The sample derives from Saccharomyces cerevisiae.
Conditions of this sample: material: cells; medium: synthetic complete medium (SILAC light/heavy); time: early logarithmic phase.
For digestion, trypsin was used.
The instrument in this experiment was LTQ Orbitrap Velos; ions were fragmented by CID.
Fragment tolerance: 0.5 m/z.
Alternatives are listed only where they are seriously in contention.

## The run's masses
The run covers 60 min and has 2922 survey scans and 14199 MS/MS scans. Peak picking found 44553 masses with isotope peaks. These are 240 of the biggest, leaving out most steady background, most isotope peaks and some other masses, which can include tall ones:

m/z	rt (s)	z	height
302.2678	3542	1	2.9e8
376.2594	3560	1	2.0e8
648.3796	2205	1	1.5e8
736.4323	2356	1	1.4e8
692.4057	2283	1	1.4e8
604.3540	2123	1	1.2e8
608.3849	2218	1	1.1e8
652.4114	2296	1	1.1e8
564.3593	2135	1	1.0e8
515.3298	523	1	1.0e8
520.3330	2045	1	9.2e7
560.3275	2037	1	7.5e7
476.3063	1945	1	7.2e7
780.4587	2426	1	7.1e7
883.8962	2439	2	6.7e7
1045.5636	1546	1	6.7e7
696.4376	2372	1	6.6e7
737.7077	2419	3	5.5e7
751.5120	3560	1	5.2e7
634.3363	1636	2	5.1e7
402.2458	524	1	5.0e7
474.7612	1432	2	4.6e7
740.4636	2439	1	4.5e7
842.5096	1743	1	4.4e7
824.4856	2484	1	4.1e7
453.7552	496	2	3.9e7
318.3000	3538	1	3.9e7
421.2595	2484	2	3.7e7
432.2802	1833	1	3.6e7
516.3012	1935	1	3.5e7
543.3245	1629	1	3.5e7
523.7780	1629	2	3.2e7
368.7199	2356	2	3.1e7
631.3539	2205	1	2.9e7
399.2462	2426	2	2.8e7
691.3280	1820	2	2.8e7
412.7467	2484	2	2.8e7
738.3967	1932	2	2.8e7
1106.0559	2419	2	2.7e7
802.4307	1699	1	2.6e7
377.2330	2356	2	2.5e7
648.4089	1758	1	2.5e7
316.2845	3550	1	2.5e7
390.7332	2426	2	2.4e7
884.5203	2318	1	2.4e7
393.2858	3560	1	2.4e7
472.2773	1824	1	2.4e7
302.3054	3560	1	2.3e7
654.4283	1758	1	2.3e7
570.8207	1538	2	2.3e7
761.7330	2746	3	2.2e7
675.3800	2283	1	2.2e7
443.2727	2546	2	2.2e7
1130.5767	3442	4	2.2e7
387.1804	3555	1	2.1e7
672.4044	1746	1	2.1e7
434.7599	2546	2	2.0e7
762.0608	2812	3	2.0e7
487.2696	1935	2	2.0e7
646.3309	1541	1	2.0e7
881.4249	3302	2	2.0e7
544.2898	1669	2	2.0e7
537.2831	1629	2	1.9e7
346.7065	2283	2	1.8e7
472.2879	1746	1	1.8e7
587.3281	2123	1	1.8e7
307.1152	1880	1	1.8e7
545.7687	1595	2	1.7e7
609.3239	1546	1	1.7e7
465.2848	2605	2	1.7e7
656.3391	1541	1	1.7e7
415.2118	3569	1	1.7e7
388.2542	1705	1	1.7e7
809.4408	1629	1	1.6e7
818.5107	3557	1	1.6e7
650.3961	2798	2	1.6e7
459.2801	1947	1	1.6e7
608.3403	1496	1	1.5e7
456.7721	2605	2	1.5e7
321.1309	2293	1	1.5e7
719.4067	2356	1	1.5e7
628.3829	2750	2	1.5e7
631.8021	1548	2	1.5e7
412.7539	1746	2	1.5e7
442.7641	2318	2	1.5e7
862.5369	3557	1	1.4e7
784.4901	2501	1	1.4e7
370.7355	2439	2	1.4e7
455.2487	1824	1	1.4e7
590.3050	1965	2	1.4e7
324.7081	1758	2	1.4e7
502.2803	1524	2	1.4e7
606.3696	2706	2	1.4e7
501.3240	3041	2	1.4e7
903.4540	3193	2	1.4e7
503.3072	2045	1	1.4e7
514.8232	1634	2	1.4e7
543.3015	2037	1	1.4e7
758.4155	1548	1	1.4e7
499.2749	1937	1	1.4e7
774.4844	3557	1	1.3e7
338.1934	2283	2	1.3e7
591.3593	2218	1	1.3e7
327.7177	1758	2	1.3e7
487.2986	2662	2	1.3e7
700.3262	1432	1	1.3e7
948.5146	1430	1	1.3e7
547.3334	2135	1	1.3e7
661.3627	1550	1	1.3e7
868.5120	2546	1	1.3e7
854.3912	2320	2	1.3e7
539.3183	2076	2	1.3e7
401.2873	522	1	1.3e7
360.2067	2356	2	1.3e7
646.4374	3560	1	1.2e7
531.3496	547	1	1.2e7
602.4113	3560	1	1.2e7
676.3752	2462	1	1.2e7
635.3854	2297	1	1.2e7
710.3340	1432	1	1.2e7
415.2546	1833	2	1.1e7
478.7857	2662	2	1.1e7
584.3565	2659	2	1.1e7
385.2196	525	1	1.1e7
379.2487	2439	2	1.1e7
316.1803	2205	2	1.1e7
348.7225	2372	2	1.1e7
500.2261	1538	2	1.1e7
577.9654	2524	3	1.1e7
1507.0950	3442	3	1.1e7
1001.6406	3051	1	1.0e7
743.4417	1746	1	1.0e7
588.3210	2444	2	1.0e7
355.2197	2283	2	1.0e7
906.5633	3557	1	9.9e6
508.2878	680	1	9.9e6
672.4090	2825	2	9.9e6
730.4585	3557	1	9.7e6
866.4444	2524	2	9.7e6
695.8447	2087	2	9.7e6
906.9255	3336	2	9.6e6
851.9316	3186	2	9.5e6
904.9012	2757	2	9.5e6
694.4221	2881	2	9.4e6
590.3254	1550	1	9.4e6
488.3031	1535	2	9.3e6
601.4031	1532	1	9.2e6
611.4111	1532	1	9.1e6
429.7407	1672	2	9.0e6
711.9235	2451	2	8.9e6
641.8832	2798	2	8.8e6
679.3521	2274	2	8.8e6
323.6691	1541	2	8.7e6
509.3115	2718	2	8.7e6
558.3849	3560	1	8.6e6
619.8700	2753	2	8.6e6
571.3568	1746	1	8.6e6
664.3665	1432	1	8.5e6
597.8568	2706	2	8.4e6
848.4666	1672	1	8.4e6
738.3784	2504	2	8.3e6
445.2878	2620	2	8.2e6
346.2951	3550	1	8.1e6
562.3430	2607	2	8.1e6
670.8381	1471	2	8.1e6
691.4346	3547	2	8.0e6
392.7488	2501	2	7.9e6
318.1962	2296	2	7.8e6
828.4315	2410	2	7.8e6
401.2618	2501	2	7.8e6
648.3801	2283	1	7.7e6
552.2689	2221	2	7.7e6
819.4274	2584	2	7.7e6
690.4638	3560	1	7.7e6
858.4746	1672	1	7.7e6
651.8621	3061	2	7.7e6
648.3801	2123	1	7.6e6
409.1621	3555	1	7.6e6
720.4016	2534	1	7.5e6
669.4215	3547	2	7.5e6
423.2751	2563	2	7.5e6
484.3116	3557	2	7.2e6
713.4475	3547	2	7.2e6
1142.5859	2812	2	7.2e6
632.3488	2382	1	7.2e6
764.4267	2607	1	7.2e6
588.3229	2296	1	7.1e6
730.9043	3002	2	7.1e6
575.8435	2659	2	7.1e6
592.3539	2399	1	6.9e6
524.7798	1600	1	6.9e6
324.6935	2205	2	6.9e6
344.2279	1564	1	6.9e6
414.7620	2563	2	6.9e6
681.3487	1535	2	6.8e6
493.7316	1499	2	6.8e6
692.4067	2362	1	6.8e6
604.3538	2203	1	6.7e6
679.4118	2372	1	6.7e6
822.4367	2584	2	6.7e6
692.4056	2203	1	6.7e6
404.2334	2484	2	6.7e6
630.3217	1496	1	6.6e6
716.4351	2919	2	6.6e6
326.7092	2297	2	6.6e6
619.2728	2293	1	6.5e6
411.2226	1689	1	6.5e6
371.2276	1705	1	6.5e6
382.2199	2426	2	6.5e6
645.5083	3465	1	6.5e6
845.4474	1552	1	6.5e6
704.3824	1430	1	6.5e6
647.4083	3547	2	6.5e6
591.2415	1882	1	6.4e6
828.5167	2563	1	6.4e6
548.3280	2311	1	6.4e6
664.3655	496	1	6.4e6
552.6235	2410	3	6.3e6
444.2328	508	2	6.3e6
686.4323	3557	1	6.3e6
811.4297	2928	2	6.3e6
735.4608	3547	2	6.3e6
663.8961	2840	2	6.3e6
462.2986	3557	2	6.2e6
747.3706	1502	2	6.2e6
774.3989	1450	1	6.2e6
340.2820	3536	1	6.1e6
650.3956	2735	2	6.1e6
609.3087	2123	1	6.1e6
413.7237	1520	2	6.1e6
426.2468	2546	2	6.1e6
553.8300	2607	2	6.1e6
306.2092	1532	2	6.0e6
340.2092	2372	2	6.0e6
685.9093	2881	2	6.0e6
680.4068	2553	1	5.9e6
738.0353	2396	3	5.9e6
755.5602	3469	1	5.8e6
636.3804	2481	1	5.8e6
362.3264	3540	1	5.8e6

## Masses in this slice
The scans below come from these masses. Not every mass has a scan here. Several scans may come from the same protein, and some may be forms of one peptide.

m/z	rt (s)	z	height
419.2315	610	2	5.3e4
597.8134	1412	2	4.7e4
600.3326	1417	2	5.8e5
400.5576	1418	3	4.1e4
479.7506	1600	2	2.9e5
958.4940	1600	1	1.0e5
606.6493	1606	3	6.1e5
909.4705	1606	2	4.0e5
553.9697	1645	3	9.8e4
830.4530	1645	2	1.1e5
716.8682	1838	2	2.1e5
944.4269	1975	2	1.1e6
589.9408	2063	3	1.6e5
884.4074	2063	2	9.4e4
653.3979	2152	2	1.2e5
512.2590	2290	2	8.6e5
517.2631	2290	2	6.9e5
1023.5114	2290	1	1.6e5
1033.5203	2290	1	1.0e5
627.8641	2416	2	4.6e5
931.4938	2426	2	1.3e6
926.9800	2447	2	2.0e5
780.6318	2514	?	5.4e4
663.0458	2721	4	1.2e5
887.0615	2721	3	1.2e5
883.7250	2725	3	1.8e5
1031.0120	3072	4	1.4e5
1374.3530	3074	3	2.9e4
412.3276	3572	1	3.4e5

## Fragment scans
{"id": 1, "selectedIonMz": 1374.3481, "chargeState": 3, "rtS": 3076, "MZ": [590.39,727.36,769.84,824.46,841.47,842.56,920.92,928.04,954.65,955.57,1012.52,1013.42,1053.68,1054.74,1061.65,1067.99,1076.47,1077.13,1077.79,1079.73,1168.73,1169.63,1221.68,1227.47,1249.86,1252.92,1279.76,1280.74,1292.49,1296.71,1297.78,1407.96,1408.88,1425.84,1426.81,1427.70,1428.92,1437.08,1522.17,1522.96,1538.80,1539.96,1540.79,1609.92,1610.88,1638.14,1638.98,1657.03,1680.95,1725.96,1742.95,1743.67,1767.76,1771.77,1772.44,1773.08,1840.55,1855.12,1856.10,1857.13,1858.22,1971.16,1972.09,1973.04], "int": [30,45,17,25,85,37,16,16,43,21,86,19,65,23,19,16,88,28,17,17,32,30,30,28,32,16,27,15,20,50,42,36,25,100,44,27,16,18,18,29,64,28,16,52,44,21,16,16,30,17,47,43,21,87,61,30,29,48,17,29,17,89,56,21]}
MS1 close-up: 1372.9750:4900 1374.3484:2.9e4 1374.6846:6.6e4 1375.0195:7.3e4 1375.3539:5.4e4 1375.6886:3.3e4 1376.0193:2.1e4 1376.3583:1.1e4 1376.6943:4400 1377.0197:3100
Putative peptide: TELVHGPITMGLGSTTFLDGAPASSAAIEQDVINHAQESR
Confidence: 0.99
Marked peaks: 590.39 is y5+; 727.36 is y6+; 824.46 is y7-NH3+; 841.47 is y7+; 842.56 is y7+ M+1; 928.04 is y17++; 954.65 is y8+; 955.57 is y8+ M+1; 1053.68 is y9+; 1054.74 is y9+ M+1; 1061.65 is b10-H2O+; 1076.47 is y21++; 1079.73 is b10+; 1168.73 is y10+; 1249.86 is b12+; 1279.76 is y11-NH3+; 1280.74 is y11-NH3+ M+1; 1292.49 is b27++; 1296.71 is y11+; 1297.78 is y11+ M+1; 1425.84 is y12+; 1426.81 is y12+ M+1; 1437.08 is y28++; 1522.17 is y30++; 1538.80 is y13+; 1539.96 is y13+ M+1; 1609.92 is y14+; 1610.88 is y14+ M+1; 1638.14 is y32++; 1680.95 is y15+; 1725.96 is b17-NH3+; 1742.95 is y34++ or b17+; 1771.77 is y35++; 1855.12 is y17+; 1857.13 is b37-H2O++; 1971.16 is b19+; 1972.09 is b19+ M+1

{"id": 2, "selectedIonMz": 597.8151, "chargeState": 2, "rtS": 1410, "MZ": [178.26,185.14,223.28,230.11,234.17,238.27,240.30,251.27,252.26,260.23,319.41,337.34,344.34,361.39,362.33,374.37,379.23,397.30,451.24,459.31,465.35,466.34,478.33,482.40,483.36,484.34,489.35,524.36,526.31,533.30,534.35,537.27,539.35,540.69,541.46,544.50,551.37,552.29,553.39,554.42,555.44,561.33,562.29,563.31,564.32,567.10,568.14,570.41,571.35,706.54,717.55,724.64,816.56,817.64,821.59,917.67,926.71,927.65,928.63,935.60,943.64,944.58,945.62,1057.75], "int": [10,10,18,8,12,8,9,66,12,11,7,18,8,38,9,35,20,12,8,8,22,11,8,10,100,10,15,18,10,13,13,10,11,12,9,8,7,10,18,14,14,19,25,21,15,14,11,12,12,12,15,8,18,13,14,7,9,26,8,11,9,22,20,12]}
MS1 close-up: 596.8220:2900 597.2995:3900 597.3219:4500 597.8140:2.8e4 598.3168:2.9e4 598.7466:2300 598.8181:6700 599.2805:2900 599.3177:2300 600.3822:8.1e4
Putative peptide: HLQVNNN[+0.9840]NLK
Confidence: 0.90
Other possibilities: HLQVNNNN[+0.9840]LK (prob. 0.05)
These differ only in where the modification sits.
Marked peaks for the first candidate: 223.28 is a2+; 251.27 is b2+; 260.23 is y2+; 361.39 is b3-H2O+; 374.37 is y3+; 379.23 is b3+; 459.31 is b8-H2O++; 478.33 is b4+; 489.35 is y4+; 706.54 is b6+; 717.55 is y6+; 816.56 is y7+; 821.59 is b7+; 917.67 is b8-H2O+; 935.60 is b8+; 944.58 is y8+; 1057.75 is y9+

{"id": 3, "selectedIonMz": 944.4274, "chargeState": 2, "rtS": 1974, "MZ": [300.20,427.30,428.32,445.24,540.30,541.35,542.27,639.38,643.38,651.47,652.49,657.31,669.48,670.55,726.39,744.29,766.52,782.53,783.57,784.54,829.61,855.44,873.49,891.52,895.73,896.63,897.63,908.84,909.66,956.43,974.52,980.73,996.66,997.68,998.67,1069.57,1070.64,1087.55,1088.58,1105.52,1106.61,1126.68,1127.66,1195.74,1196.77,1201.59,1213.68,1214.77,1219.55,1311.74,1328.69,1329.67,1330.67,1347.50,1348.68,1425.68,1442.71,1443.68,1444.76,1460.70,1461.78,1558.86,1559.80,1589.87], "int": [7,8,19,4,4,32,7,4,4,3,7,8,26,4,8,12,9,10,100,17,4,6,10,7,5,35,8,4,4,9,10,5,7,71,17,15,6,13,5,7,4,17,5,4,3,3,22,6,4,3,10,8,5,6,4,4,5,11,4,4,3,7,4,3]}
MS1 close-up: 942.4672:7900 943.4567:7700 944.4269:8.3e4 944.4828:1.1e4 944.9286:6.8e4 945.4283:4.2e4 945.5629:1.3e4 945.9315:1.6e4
Putative peptide: ETVDDDSETLNQLQDR[+10.0083]
Confidence: 0.99
Marked peaks: 300.20 is y2+; 427.30 is b4-H2O+; 428.32 is y3+; 445.24 is b4+; 541.35 is y4+; 651.47 is y5-H2O+; 652.49 is y5-NH3+; 657.31 is b6-H2O+; 669.48 is y5+; 670.55 is y5+ M+1; 744.29 is b7-H2O+; 766.52 is y6-NH3+; 783.57 is y6+; 784.54 is y6+ M+1; 829.61 is y14++; 873.49 is b8-H2O+; 891.52 is b8+; 896.63 is y7+; 897.63 is y7+ M+1; 974.52 is b9-H2O+; 997.68 is y8+; 998.67 is y8+ M+1; 1087.55 is b10-H2O+; 1088.58 is b10-H2O+ M+1; 1105.52 is b10+; 1106.61 is b10+ M+1; 1126.68 is y9+; 1127.66 is y9+ M+1; 1195.74 is y10-H2O+; 1201.59 is b11-H2O+; 1213.68 is y10+; 1214.77 is y10+ M+1; 1219.55 is b11+; 1311.74 is y11-NH3+; 1328.69 is y11+; 1347.50 is b12+; 1348.68 is b12+ M+1; 1425.68 is y12-H2O+; 1442.71 is b13-H2O+; 1443.68 is y12+ or b13-NH3+; 1460.70 is b13+; 1461.78 is b13+ M+1; 1558.86 is y13+; 1559.80 is y13+ M+1

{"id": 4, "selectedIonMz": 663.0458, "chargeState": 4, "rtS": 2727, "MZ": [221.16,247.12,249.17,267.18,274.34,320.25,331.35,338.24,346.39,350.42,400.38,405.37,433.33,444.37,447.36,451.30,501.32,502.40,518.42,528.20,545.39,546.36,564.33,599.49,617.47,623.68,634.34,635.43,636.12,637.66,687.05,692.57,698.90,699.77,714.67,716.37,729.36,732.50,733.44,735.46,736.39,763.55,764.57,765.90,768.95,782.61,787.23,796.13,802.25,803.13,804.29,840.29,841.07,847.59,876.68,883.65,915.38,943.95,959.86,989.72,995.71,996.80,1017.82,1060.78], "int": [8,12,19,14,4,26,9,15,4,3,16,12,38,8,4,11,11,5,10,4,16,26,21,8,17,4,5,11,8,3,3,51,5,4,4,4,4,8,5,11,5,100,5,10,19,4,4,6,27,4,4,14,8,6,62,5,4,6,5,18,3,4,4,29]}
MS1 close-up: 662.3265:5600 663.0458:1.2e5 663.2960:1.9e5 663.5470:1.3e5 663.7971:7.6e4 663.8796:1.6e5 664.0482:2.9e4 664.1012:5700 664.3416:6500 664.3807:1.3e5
Putative peptide: MDVTGLFGGSFHHDGPFDAC[+57.0215]TPQR
Confidence: 0.99
Marked peaks: 247.12 is b2+; 331.35 is y5++; 346.39 is b3+; 400.38 is y3+; 447.36 is b4+; 501.32 is y4+; 546.36 is y9++; 617.47 is b6+; 732.50 is y6+; 735.46 is y20+++; 768.95 is y21+++; 840.29 is y23+++; 847.59 is y7+

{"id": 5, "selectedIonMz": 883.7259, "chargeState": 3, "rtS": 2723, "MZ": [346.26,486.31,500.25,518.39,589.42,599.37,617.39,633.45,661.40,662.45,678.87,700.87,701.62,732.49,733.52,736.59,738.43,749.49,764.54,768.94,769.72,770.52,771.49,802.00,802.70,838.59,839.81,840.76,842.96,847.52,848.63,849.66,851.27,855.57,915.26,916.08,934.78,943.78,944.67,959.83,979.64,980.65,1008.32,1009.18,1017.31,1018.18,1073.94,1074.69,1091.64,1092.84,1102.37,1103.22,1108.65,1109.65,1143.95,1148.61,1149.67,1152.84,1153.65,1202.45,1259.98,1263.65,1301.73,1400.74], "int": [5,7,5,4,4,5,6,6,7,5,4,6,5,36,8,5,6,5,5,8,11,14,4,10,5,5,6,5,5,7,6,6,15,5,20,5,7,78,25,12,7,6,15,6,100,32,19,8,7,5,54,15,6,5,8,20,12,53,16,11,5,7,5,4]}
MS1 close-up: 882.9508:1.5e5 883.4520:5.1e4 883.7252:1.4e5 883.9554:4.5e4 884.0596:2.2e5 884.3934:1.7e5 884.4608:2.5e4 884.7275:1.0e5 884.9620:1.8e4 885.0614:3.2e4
The same neutral mass as scan 4, at another charge and at about the same time. The peaks in common include that scan's b3+, b6+, y6+ and y7+.
Putative peptide: MDVTGLFGGSFHHDGPFDAC[+57.0215]TPQR
Confidence: 0.99
Marked peaks: 346.26 is b3+; 486.31 is b5-H2O+; 599.37 is b6-H2O+; 617.39 is b6+; 661.40 is y5+; 700.87 is y12++; 732.49 is y6+; 733.52 is y6+ M+1; 764.54 is b7+; 769.72 is y13++; 802.00 is y22+++; 842.96 is y14++; 847.52 is y7+; 915.26 is y16++; 943.78 is y17++; 959.83 is b18++; 1008.32 is y18-H2O++; 1017.31 is y18++; 1073.94 is y19++; 1074.69 is y9-NH3+ or b20++; 1091.64 is y9+; 1092.84 is y9+ M+1; 1102.37 is y20++; 1143.95 is y21-H2O++ or y21-NH3++; 1148.61 is y10+; 1149.67 is y10+ M+1; 1152.84 is y21++; 1202.45 is y22++; 1263.65 is y11+; 1400.74 is y12+

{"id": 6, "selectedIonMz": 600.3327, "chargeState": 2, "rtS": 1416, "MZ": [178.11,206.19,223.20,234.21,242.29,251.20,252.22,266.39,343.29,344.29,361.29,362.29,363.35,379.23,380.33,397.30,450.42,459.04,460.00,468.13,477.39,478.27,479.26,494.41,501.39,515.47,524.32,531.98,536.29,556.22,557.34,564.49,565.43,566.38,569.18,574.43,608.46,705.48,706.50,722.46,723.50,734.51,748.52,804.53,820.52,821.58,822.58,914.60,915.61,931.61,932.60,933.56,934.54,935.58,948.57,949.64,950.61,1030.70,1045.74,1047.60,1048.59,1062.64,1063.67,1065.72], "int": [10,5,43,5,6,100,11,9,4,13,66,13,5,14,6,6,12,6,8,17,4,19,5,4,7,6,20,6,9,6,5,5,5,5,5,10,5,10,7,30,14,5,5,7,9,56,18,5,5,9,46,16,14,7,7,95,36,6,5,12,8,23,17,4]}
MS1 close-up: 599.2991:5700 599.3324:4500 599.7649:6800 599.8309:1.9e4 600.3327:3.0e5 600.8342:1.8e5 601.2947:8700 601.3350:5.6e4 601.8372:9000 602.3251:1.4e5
Against scan 2, the neutral mass is about 5.04 Da heavier. Shared peaks include that scan's b2+, b3+ and b4+. Moved by the same mass: that scan's y4+ to 494.41, y6+ to 722.46, y7+ to 821.58, y8+ to 949.64, y9+ to 1062.64.
Putative peptide: HLQVNNNNLK[+6.0201]
Confidence: 0.99
Marked peaks: 223.20 is a2+; 234.21 is b2-NH3+; 251.20 is b2+; 266.39 is y2+; 361.29 is b3-H2O+; 379.23 is b3+; 380.33 is y3+; 450.42 is a4+; 477.39 is y4-NH3+; 478.27 is b4+; 479.26 is b4+ M+1; 494.41 is y4+; 524.32 is b9++; 531.98 is y9++; 574.43 is b5-H2O+; 608.46 is y5+; 705.48 is y6-NH3+; 722.46 is y6+; 723.50 is y6+ M+1; 804.53 is y7-NH3+; 820.52 is b7+; 821.58 is y7+; 822.58 is y7+ M+1; 931.61 is y8-H2O+; 934.54 is b8+; 935.58 is b8+ M+1; 949.64 is y8+; 950.61 is y8+ M+1; 1030.70 is b9-NH3+; 1047.60 is b9+; 1048.59 is b9+ M+1; 1062.64 is y9+; 1063.67 is y9+ M+1

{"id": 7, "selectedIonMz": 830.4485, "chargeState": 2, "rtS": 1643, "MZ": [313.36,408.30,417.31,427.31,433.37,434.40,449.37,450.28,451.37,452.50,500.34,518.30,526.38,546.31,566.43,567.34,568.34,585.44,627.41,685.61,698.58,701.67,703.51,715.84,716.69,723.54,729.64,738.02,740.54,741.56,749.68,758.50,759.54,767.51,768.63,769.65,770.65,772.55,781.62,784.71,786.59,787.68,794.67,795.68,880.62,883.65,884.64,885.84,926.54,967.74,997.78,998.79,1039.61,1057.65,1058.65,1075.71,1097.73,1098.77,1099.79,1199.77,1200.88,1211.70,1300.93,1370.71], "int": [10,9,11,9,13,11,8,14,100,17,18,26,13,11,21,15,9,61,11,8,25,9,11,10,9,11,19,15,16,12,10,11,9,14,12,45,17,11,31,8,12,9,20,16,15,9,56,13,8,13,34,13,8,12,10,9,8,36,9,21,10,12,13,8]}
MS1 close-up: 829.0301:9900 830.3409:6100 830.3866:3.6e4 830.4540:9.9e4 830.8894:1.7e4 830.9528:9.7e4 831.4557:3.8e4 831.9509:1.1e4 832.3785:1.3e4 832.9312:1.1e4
Putative peptide: ANSSTTTLDAIK[+6.0201]PNSK[+6.0201]
Confidence: 0.99
Marked peaks: 433.37 is y4-H2O+ or a5+; 451.37 is y4+; 452.50 is y4+ M+1; 585.44 is y5+; 698.58 is y6+; 738.02 is y14++; 758.50 is b8-H2O+; 769.65 is y7+; 770.65 is y7+ M+1; 884.64 is y8+; 997.78 is y9+; 998.79 is y9+ M+1; 1057.65 is b11-H2O+; 1075.71 is b11+; 1098.77 is y10+; 1099.79 is y10+ M+1; 1199.77 is y11+; 1200.88 is y11+ M+1; 1300.93 is y12+

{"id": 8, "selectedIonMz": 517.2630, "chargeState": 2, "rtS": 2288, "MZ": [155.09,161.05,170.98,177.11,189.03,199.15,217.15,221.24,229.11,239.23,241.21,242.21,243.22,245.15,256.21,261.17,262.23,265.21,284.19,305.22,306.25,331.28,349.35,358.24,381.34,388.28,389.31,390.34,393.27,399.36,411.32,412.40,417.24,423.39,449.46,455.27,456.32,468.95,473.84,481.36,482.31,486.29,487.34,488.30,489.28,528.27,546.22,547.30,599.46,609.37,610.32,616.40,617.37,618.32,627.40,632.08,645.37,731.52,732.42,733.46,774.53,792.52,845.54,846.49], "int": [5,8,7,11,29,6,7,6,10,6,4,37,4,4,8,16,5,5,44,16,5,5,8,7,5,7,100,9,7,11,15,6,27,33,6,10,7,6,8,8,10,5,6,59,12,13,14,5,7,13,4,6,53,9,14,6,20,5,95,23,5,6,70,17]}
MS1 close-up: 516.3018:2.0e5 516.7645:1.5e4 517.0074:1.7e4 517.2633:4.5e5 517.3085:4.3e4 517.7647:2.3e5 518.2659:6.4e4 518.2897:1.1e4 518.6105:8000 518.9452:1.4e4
Putative peptide: STLDEVFGR[+10.0083]
Confidence: 0.99
Marked peaks: 161.05 is a2+; 189.03 is b2+; 242.21 is y2+; 284.19 is b3-H2O+; 389.31 is y3+; 390.34 is y3+ M+1; 417.24 is b4+; 423.39 is y7++; 473.84 is y8++; 488.30 is y4+; 489.28 is y4+ M+1; 528.27 is b5-H2O+; 546.22 is b5+; 547.30 is b5+ M+1; 599.46 is y5-H2O+; 617.37 is y5+; 618.32 is y5+ M+1; 627.40 is b6-H2O+; 645.37 is b6+; 732.42 is y6+; 733.46 is y6+ M+1; 792.52 is b7+; 845.54 is y7+; 846.49 is y7+ M+1

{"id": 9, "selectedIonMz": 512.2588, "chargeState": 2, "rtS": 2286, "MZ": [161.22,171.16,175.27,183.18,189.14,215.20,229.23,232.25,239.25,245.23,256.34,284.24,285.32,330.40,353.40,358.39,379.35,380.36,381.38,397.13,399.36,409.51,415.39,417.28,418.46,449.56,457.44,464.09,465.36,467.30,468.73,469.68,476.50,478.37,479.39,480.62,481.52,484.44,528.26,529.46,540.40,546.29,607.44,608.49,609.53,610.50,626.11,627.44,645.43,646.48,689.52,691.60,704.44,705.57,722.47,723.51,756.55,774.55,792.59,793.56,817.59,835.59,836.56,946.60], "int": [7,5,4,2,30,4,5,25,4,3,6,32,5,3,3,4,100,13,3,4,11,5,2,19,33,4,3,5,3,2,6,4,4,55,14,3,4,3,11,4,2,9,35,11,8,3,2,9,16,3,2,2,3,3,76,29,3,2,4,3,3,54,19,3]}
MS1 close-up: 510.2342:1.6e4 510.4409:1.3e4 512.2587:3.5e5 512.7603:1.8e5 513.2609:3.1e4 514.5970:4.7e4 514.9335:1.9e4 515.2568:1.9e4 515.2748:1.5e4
Compared with scan 8, the neutral mass is about 10.01 Da lighter. Shared peaks include scan 8's b2+, b4+, b5+, b6+ and b7+. Moved by the same mass: that scan's y2+ to 232.25, y3+ to 379.35, y4+ to 478.37, y5+ to 607.44, y6+ to 722.47.
Putative peptide: STLDEVFGR
Confidence: 0.99
Marked peaks: 161.22 is a2+; 171.16 is b2-H2O+; 175.27 is y1+; 189.14 is b2+; 215.20 is y2-NH3+; 232.25 is y2+; 284.24 is b3-H2O+; 379.35 is y3+; 380.36 is y3+ M+1; 399.36 is b4-H2O+; 417.28 is b4+; 418.46 is y7++; 478.37 is y4+; 479.39 is y4+ M+1; 528.26 is b5-H2O+; 546.29 is b5+; 607.44 is y5+; 608.49 is y5+ M+1; 627.44 is b6-H2O+; 645.43 is b6+; 646.48 is b6+ M+1; 704.44 is y6-H2O+; 722.47 is y6+; 723.51 is y6+ M+1; 774.55 is b7-H2O+; 792.59 is b7+; 793.56 is b7+ M+1; 817.59 is y7-H2O+; 835.59 is y7+; 836.56 is y7+ M+1

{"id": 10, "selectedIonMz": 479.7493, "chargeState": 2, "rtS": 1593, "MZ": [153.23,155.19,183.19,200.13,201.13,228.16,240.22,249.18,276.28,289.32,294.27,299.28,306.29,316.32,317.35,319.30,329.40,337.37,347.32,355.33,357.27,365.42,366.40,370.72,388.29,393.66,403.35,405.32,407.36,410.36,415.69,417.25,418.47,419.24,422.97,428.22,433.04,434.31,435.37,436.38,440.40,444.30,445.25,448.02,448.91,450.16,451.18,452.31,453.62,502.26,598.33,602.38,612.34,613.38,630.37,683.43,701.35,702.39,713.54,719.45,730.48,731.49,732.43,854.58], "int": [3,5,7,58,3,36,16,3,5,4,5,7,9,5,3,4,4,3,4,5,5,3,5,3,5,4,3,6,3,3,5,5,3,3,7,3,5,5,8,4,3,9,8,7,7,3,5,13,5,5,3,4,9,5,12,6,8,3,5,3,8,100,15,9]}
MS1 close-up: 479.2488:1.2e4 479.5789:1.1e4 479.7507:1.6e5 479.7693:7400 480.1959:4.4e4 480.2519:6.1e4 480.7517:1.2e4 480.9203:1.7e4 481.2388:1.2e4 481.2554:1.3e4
Putative peptide: NITQFDSK[+6.0201]
Confidence: 0.99
Marked peaks: 153.23 is y1+; 200.13 is a2+; 228.16 is b2+; 240.22 is y2+; 355.33 is y3+; 502.26 is y4+; 612.34 is y5-H2O+; 630.37 is y5+; 701.35 is b6-H2O+; 719.45 is b6+; 731.49 is y6+; 732.43 is y6+ M+1

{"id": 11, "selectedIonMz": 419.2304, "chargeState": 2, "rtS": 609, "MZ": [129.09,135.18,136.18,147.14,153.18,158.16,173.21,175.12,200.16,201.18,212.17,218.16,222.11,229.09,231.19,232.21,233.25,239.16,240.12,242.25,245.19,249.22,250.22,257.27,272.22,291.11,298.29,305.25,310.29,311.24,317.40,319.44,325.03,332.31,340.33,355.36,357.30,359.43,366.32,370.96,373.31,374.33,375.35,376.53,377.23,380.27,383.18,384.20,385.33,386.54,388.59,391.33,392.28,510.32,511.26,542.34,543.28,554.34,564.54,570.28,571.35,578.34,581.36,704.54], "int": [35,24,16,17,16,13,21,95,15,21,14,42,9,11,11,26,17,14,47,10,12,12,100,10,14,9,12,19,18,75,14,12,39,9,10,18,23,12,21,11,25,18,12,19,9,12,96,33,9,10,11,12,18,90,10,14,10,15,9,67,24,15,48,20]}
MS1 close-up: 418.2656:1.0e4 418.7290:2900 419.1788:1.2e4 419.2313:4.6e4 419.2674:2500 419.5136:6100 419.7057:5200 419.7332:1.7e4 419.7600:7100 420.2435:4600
Putative peptide: QQAPYPK[+6.0201]
Confidence: 0.99
Marked peaks: 135.18 is y1-H2O+; 153.18 is y1+; 229.09 is a2+; 232.21 is y2-H2O+; 239.16 is b2-H2O+; 240.12 is b2-NH3+; 250.22 is y2+; 257.27 is b2+; 310.29 is b3-H2O+; 311.24 is b3-NH3+; 510.32 is y4+; 511.26 is y4+ M+1; 570.28 is b5-H2O+; 571.35 is b5-H2O+ M+1; 581.36 is y5+

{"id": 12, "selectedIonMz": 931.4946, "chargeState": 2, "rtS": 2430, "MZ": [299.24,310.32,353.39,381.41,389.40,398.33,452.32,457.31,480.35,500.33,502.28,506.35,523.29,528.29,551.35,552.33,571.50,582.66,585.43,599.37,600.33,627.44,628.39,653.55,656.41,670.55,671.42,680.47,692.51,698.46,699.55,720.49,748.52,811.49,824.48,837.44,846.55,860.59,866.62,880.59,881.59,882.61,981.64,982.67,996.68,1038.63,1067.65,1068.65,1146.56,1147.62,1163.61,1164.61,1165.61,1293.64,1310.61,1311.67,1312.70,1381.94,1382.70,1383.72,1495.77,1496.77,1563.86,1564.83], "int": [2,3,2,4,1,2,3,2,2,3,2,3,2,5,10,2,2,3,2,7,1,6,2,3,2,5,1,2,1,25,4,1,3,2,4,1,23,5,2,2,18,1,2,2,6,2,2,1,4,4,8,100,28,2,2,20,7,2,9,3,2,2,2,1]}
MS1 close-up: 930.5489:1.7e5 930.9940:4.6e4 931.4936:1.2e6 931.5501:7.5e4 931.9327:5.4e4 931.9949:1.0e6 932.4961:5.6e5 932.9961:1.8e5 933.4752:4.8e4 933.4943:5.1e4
Putative peptide: VAPVLAFPADGPNNTVGGR[+10.0083]
Confidence: 0.99
Marked peaks: 299.24 is y3+; 398.33 is y4+; 452.32 is a5+; 480.35 is b5+; 551.35 is b6+; 552.33 is b6+ M+1; 670.55 is a7+; 680.47 is b7-H2O+; 698.46 is b7+; 699.55 is b7+ M+1; 748.52 is y15++; 824.48 is y8+; 846.55 is y17++; 881.59 is y9+; 882.61 is y9+ M+1; 981.64 is b10+; 1038.63 is b11+; 1067.65 is y11+; 1068.65 is y11+ M+1; 1146.56 is y12-H2O+; 1164.61 is y12+; 1165.61 is y12+ M+1; 1293.64 is y13-H2O+; 1311.67 is y13+; 1312.70 is y13+ M+1; 1382.70 is y14+; 1383.72 is y14+ M+1; 1495.77 is y15+; 1496.77 is y15+ M+1; 1563.86 is b16+; 1564.83 is b16+ M+1

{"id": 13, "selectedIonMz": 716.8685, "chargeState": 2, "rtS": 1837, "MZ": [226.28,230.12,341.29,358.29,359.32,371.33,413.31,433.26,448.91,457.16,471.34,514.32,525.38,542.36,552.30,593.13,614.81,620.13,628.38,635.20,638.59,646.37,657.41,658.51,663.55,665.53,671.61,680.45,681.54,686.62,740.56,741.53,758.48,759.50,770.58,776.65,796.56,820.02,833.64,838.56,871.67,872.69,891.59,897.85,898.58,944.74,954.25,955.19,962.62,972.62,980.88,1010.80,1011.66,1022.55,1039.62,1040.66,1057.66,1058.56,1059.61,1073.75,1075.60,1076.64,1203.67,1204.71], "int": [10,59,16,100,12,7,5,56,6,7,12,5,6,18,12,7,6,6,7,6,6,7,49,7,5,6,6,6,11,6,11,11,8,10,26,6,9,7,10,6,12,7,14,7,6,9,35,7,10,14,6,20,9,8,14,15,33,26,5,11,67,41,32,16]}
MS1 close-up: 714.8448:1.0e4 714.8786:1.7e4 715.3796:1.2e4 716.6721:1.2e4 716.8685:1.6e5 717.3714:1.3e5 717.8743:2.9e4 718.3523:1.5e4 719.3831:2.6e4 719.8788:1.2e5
Against scan 7, this peptide measures about 227.16 Da lighter. The peaks in common include scan 7's b11+. Moved by the same mass: scan 7's y5+ to 358.29 (y3+ here), y6+ to 471.34 (y4+ here), y7+ to 542.36 (y5+ here), y8+ to 657.41 (y6+ here), y9+ to 770.58 (y7+ here).
Putative peptide: ANSSTTTLDAIKPN
Confidence: 0.99
Marked peaks: 230.12 is y2+; 341.29 is y3-NH3+; 358.29 is y3+; 359.32 is y3+ M+1; 433.26 is a5+; 471.34 is y4+; 525.38 is y5-NH3+; 542.36 is y5+; 646.37 is b7-NH3+; 657.41 is y6+; 658.51 is y6+ M+1; 681.54 is y13++; 758.48 is b8-H2O+; 759.50 is b8-NH3+; 770.58 is y7+; 871.67 is y8+; 872.69 is y8+ M+1; 891.59 is b9+; 962.62 is b10+; 972.62 is y9+; 1057.66 is b11-H2O+; 1073.75 is y10+; 1075.60 is b11+; 1076.64 is b11+ M+1; 1203.67 is b12+; 1204.71 is b12+ M+1

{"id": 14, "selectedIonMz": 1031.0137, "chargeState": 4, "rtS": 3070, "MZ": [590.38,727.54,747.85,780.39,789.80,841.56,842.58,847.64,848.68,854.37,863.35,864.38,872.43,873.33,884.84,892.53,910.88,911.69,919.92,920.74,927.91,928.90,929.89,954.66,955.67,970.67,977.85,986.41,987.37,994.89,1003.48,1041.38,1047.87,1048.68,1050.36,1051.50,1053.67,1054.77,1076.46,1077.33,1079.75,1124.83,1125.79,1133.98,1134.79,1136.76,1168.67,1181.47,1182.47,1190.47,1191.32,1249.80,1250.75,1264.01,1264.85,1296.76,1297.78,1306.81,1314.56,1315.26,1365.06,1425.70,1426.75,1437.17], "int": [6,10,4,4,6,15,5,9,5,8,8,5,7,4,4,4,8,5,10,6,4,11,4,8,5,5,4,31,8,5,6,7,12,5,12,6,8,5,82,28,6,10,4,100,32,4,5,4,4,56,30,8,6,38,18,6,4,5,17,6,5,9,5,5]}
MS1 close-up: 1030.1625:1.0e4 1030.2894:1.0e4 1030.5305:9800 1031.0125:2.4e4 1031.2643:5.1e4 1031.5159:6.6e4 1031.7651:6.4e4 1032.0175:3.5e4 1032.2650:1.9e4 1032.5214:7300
The same neutral mass as scan 1, in a different charge state and at about the same time. The peaks in common include that scan's y5+, y6+, y7+, y8+, y9+, y11+, y12+ and y21++.
Putative peptide: TELVHGPITMGLGSTTFLDGAPASSAAIEQDVINHAQESR
Confidence: 0.99
Marked peaks: 590.38 is y5+; 727.54 is y6+; 841.56 is y7+; 842.58 is y7+ M+1; 847.64 is b8+; 848.68 is b8+ M+1; 928.90 is b18++; 954.66 is y8+; 955.67 is y8+ M+1; 986.41 is b19++; 1047.87 is y20++; 1050.36 is b21++; 1053.67 is y9+; 1054.77 is y9+ M+1; 1076.46 is y21++; 1079.75 is b10+; 1124.83 is y22-H2O++; 1133.98 is y22++; 1136.76 is b11+; 1190.47 is y23++; 1249.80 is b12+; 1250.75 is b12+ M+1; 1264.01 is y24++; 1296.76 is y11+; 1297.78 is y11+ M+1; 1306.81 is b13+; 1314.56 is y25++; 1425.70 is y12+; 1426.75 is y12+ M+1

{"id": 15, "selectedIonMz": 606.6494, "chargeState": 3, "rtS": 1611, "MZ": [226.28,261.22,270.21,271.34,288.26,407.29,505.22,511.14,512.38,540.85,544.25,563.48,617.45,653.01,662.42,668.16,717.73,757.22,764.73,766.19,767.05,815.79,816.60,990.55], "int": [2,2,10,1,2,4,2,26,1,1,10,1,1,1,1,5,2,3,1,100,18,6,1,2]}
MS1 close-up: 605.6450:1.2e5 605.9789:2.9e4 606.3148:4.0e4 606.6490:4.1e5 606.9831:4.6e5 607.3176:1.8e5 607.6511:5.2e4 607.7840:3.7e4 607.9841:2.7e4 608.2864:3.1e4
Putative peptide: TSVPVTATQGSGHEDVVK[+6.0201]
Confidence: 0.90
Marked peaks: 270.21 is b3-H2O+; 511.14 is y15+++; 544.25 is y16+++ or b12++; 717.73 is y14++; 766.19 is y15++; 815.79 is y16++

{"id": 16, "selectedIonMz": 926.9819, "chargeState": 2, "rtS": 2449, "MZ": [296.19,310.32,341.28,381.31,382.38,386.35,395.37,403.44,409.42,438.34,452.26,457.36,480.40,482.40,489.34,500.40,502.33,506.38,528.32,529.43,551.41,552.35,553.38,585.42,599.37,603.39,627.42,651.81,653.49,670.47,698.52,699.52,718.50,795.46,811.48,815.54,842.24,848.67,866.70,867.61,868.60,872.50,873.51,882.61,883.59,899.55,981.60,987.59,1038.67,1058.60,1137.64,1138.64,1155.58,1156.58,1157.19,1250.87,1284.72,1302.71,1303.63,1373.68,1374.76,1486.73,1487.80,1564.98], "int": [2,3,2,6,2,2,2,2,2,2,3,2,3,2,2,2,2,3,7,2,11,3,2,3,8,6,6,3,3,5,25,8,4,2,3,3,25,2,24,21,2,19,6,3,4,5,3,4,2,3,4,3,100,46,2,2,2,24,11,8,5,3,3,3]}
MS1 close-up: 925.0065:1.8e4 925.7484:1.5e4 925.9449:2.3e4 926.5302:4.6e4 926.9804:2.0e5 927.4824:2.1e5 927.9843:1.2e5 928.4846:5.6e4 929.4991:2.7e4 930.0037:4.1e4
Relative to scan 12, the neutral mass is about 9.03 Da lighter. The peaks in common include scan 12's b5+, b6+, b7+, b10+ and b11+. Shifted by that mass: scan 12's y8+ to 815.54, y9+ to 872.50, y11+ to 1058.60, y12+ to 1155.58, y13+ to 1302.71.
Putative peptide: VAPVLAFPADGPN[+0.9840]NTVGGR
Confidence: 0.95
Marked peaks: 480.40 is b5+; 489.34 is y5+; 551.41 is b6+; 552.35 is b6+ M+1; 585.42 is y6-H2O+; 603.39 is y6+; 651.81 is y13++; 670.47 is a7+; 698.52 is b7+; 699.52 is b7+ M+1; 718.50 is y7+; 815.54 is y8+; 842.24 is y17++; 848.67 is b9-H2O+; 866.70 is b9+; 872.50 is y9+; 873.51 is y9+ M+1; 981.60 is b10+; 987.59 is y10+; 1038.67 is b11+; 1058.60 is y11+; 1137.64 is y12-H2O+; 1155.58 is y12+; 1156.58 is y12+ M+1; 1284.72 is y13-H2O+; 1302.71 is y13+; 1303.63 is y13+ M+1; 1373.68 is y14+; 1374.76 is y14+ M+1; 1486.73 is y15+; 1487.80 is y15+ M+1; 1564.98 is b16+

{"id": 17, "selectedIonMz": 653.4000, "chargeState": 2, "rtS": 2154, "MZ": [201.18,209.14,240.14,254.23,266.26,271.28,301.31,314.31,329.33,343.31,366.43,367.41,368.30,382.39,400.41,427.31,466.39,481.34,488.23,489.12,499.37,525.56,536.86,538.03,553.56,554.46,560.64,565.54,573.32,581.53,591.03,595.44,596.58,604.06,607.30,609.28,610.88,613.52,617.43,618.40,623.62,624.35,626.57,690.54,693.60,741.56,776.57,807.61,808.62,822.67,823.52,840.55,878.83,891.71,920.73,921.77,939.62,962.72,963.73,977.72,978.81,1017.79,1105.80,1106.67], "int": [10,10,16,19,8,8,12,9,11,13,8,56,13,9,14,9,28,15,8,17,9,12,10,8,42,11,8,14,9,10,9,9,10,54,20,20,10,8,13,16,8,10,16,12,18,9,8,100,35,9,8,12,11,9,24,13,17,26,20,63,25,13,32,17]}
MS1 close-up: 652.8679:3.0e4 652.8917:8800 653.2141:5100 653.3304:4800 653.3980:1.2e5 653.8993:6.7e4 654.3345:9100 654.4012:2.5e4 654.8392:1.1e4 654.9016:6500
Putative peptide: VTGAGINQVVTLK[+6.0201]
Confidence: 0.90
Marked peaks: 201.18 is b2+; 266.26 is y2+; 301.31 is a4+; 329.33 is b4+; 367.41 is y3+; 466.39 is y4+; 481.34 is b6-H2O+; 499.37 is b6+; 553.56 is y11++; 565.54 is y5+; 595.44 is b7-H2O+; 604.06 is y12++; 613.52 is b7+; 693.60 is y6+; 741.56 is b8+; 807.61 is y7+; 808.62 is y7+ M+1; 822.67 is b9-H2O+; 840.55 is b9+; 920.73 is y8+; 921.77 is y8+ M+1; 939.62 is b10+; 977.72 is y9+; 978.81 is y9+ M+1; 1105.80 is y11+; 1106.67 is y11+ M+1

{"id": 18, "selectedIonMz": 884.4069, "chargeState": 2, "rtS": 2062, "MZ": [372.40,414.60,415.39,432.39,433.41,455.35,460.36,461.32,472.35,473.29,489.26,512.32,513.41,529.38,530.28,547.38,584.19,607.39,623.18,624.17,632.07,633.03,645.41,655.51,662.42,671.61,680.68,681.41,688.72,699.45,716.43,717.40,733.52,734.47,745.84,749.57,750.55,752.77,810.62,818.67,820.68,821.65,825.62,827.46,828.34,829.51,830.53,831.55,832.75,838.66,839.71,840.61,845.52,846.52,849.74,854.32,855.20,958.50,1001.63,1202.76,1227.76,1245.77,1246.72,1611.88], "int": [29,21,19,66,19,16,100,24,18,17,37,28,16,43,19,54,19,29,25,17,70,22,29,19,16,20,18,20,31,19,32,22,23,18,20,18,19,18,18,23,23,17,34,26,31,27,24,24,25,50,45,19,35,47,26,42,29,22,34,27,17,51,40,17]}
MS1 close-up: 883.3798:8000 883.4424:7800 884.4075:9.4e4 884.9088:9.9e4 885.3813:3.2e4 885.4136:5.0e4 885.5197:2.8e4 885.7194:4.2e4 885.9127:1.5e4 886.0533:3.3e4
Putative peptide: NYNNPFLNEDDTRR
Confidence: 0.99
Marked peaks: 432.39 is y3+; 433.41 is y3+ M+1; 489.26 is b4-NH3+; 547.38 is y4+; 632.07 is y10++; 662.42 is y5+; 688.72 is y11++; 745.84 is y12++; 750.55 is b6+; 827.46 is y13++

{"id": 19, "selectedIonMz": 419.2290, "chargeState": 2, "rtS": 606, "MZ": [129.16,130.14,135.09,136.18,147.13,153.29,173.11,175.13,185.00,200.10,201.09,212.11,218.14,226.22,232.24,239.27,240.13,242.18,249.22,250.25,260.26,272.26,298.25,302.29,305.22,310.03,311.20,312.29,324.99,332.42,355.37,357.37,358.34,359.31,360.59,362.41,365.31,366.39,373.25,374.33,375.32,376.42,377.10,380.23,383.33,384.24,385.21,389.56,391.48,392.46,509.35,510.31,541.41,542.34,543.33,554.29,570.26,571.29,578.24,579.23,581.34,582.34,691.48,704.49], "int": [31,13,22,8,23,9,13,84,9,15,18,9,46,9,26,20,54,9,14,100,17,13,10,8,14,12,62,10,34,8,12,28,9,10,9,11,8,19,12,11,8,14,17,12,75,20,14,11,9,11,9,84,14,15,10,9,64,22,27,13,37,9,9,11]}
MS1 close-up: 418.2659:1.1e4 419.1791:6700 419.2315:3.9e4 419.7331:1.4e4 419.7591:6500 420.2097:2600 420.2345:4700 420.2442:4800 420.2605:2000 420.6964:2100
The same precursor as scan 11 and at about the same time. Shared peaks include that scan's y1+, y2+, y4+ and y5+.
Putative peptide: QQAPYPK[+6.0201]
Confidence: 0.90
Marked peaks: 135.09 is y1-H2O+; 153.29 is y1+; 232.24 is y2-H2O+; 239.27 is b2-H2O+; 240.13 is b2-NH3+; 250.25 is y2+; 311.20 is b3-NH3+; 355.37 is y6++; 510.31 is y4+; 570.26 is b5-H2O+; 581.34 is y5+; 582.34 is y5+ M+1

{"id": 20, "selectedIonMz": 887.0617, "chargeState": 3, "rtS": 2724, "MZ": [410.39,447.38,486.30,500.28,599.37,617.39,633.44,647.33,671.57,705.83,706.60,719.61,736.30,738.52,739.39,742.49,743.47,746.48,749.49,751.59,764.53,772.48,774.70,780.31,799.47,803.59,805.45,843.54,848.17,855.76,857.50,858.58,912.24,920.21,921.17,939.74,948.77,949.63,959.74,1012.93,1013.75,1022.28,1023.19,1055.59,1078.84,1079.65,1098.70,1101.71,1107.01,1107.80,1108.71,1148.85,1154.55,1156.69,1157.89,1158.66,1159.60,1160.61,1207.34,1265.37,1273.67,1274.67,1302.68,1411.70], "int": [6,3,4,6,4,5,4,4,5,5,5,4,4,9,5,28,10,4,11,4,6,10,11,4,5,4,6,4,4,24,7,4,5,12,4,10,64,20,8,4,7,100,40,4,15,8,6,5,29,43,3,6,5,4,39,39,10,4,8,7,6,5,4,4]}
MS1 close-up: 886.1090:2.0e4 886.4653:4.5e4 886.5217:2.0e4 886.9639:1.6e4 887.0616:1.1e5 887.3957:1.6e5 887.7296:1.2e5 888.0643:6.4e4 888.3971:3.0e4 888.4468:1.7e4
Relative to scan 5, the neutral mass is about 10.01 Da heavier. The peaks in common include scan 5's b6+, b7+ and b18++. Moved by the same mass: scan 5's y5+ to 671.57, y6+ to 742.49, y7+ to 857.50, y9+ to 1101.71, y11+ to 1273.67.
Putative peptide: MDVTGLFGGSFHHDGPFDAC[+57.0215]TPQR[+10.0083]
Confidence: 0.99
Marked peaks: 410.39 is y3+; 447.38 is b4+; 486.30 is b5-H2O+; 599.37 is b6-H2O+; 617.39 is b6+; 671.57 is y5+; 705.83 is y12++; 738.52 is y20+++; 742.49 is y6+; 743.47 is y6+ M+1; 746.48 is b7-H2O+; 751.59 is b14++; 764.53 is b7+; 772.48 is y21+++; 774.70 is y13++; 848.17 is y14++; 857.50 is y7+; 858.58 is y7+ M+1; 920.21 is y16++; 939.74 is y17-H2O++; 948.77 is y17++; 959.74 is b18++; 1022.28 is y18++; 1078.84 is y19++; 1101.71 is y9+; 1107.01 is y20++; 1157.89 is y21++; 1207.34 is y22++; 1273.67 is y11+; 1274.67 is y11+ M+1

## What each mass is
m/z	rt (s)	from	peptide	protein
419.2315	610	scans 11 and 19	QQAPYPK[+6.0201]	YHR097C
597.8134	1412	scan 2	HLQVNNN[+0.9840]NLK (site uncertain)	YHR097C
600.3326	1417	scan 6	HLQVNNNNLK[+6.0201]	YHR097C
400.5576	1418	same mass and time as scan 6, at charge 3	HLQVNNNNLK[+6.0201]	YHR097C
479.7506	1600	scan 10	NITQFDSK[+6.0201]	YHR097C
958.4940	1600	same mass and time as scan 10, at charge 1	NITQFDSK[+6.0201]	YHR097C
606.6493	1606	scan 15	TSVPVTATQGSGHEDVVK[+6.0201]	YHR097C
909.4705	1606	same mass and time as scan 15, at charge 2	TSVPVTATQGSGHEDVVK[+6.0201]	YHR097C
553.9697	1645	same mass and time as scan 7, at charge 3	ANSSTTTLDAIK[+6.0201]PNSK[+6.0201]	YHR097C
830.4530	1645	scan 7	ANSSTTTLDAIK[+6.0201]PNSK[+6.0201]	YHR097C
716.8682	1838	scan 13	ANSSTTTLDAIKPN	YHR097C
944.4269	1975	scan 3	ETVDDDSETLNQLQDR[+10.0083]	YHR097C
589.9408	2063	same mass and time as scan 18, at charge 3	NYNNPFLNEDDTRR	YHR097C
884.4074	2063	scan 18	NYNNPFLNEDDTRR	YHR097C
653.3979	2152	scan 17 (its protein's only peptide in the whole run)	VTGAGINQVVTLK[+6.0201]	OTU1 (rests on one peptide)
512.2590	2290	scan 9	STLDEVFGR	YHR097C
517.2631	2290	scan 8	STLDEVFGR[+10.0083]	YHR097C
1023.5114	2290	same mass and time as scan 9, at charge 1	STLDEVFGR	YHR097C
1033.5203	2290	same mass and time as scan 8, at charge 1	STLDEVFGR[+10.0083]	YHR097C
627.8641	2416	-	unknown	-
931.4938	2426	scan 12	VAPVLAFPADGPNNTVGGR[+10.0083]	YHR097C
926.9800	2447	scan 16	VAPVLAFPADGPN[+0.9840]NTVGGR	YHR097C
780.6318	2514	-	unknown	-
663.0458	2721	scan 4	MDVTGLFGGSFHHDGPFDAC[+57.0215]TPQR	YHR097C
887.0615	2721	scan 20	MDVTGLFGGSFHHDGPFDAC[+57.0215]TPQR[+10.0083]	YHR097C
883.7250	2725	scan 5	MDVTGLFGGSFHHDGPFDAC[+57.0215]TPQR	YHR097C
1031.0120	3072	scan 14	TELVHGPITMGLGSTTFLDGAPASSAAIEQDVINHAQESR	YHR097C
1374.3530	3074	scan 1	TELVHGPITMGLGSTTFLDGAPASSAAIEQDVINHAQESR	YHR097C
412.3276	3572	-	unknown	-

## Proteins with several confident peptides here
- Scans 1, 2, 3, 4, 5, 6, 7, 8, 9, 10, 11, 12, 13, 14, 15, 16, 18, 19 and 20: 12 peptides of Uncharacterized protein YHR097C (YHR097C, P38809). These scans cover residues 40-53, 79-85, 136-159, 165-183, 188-212, 219-242, 245-284, 300-309 and 328-345 of its 366 residues.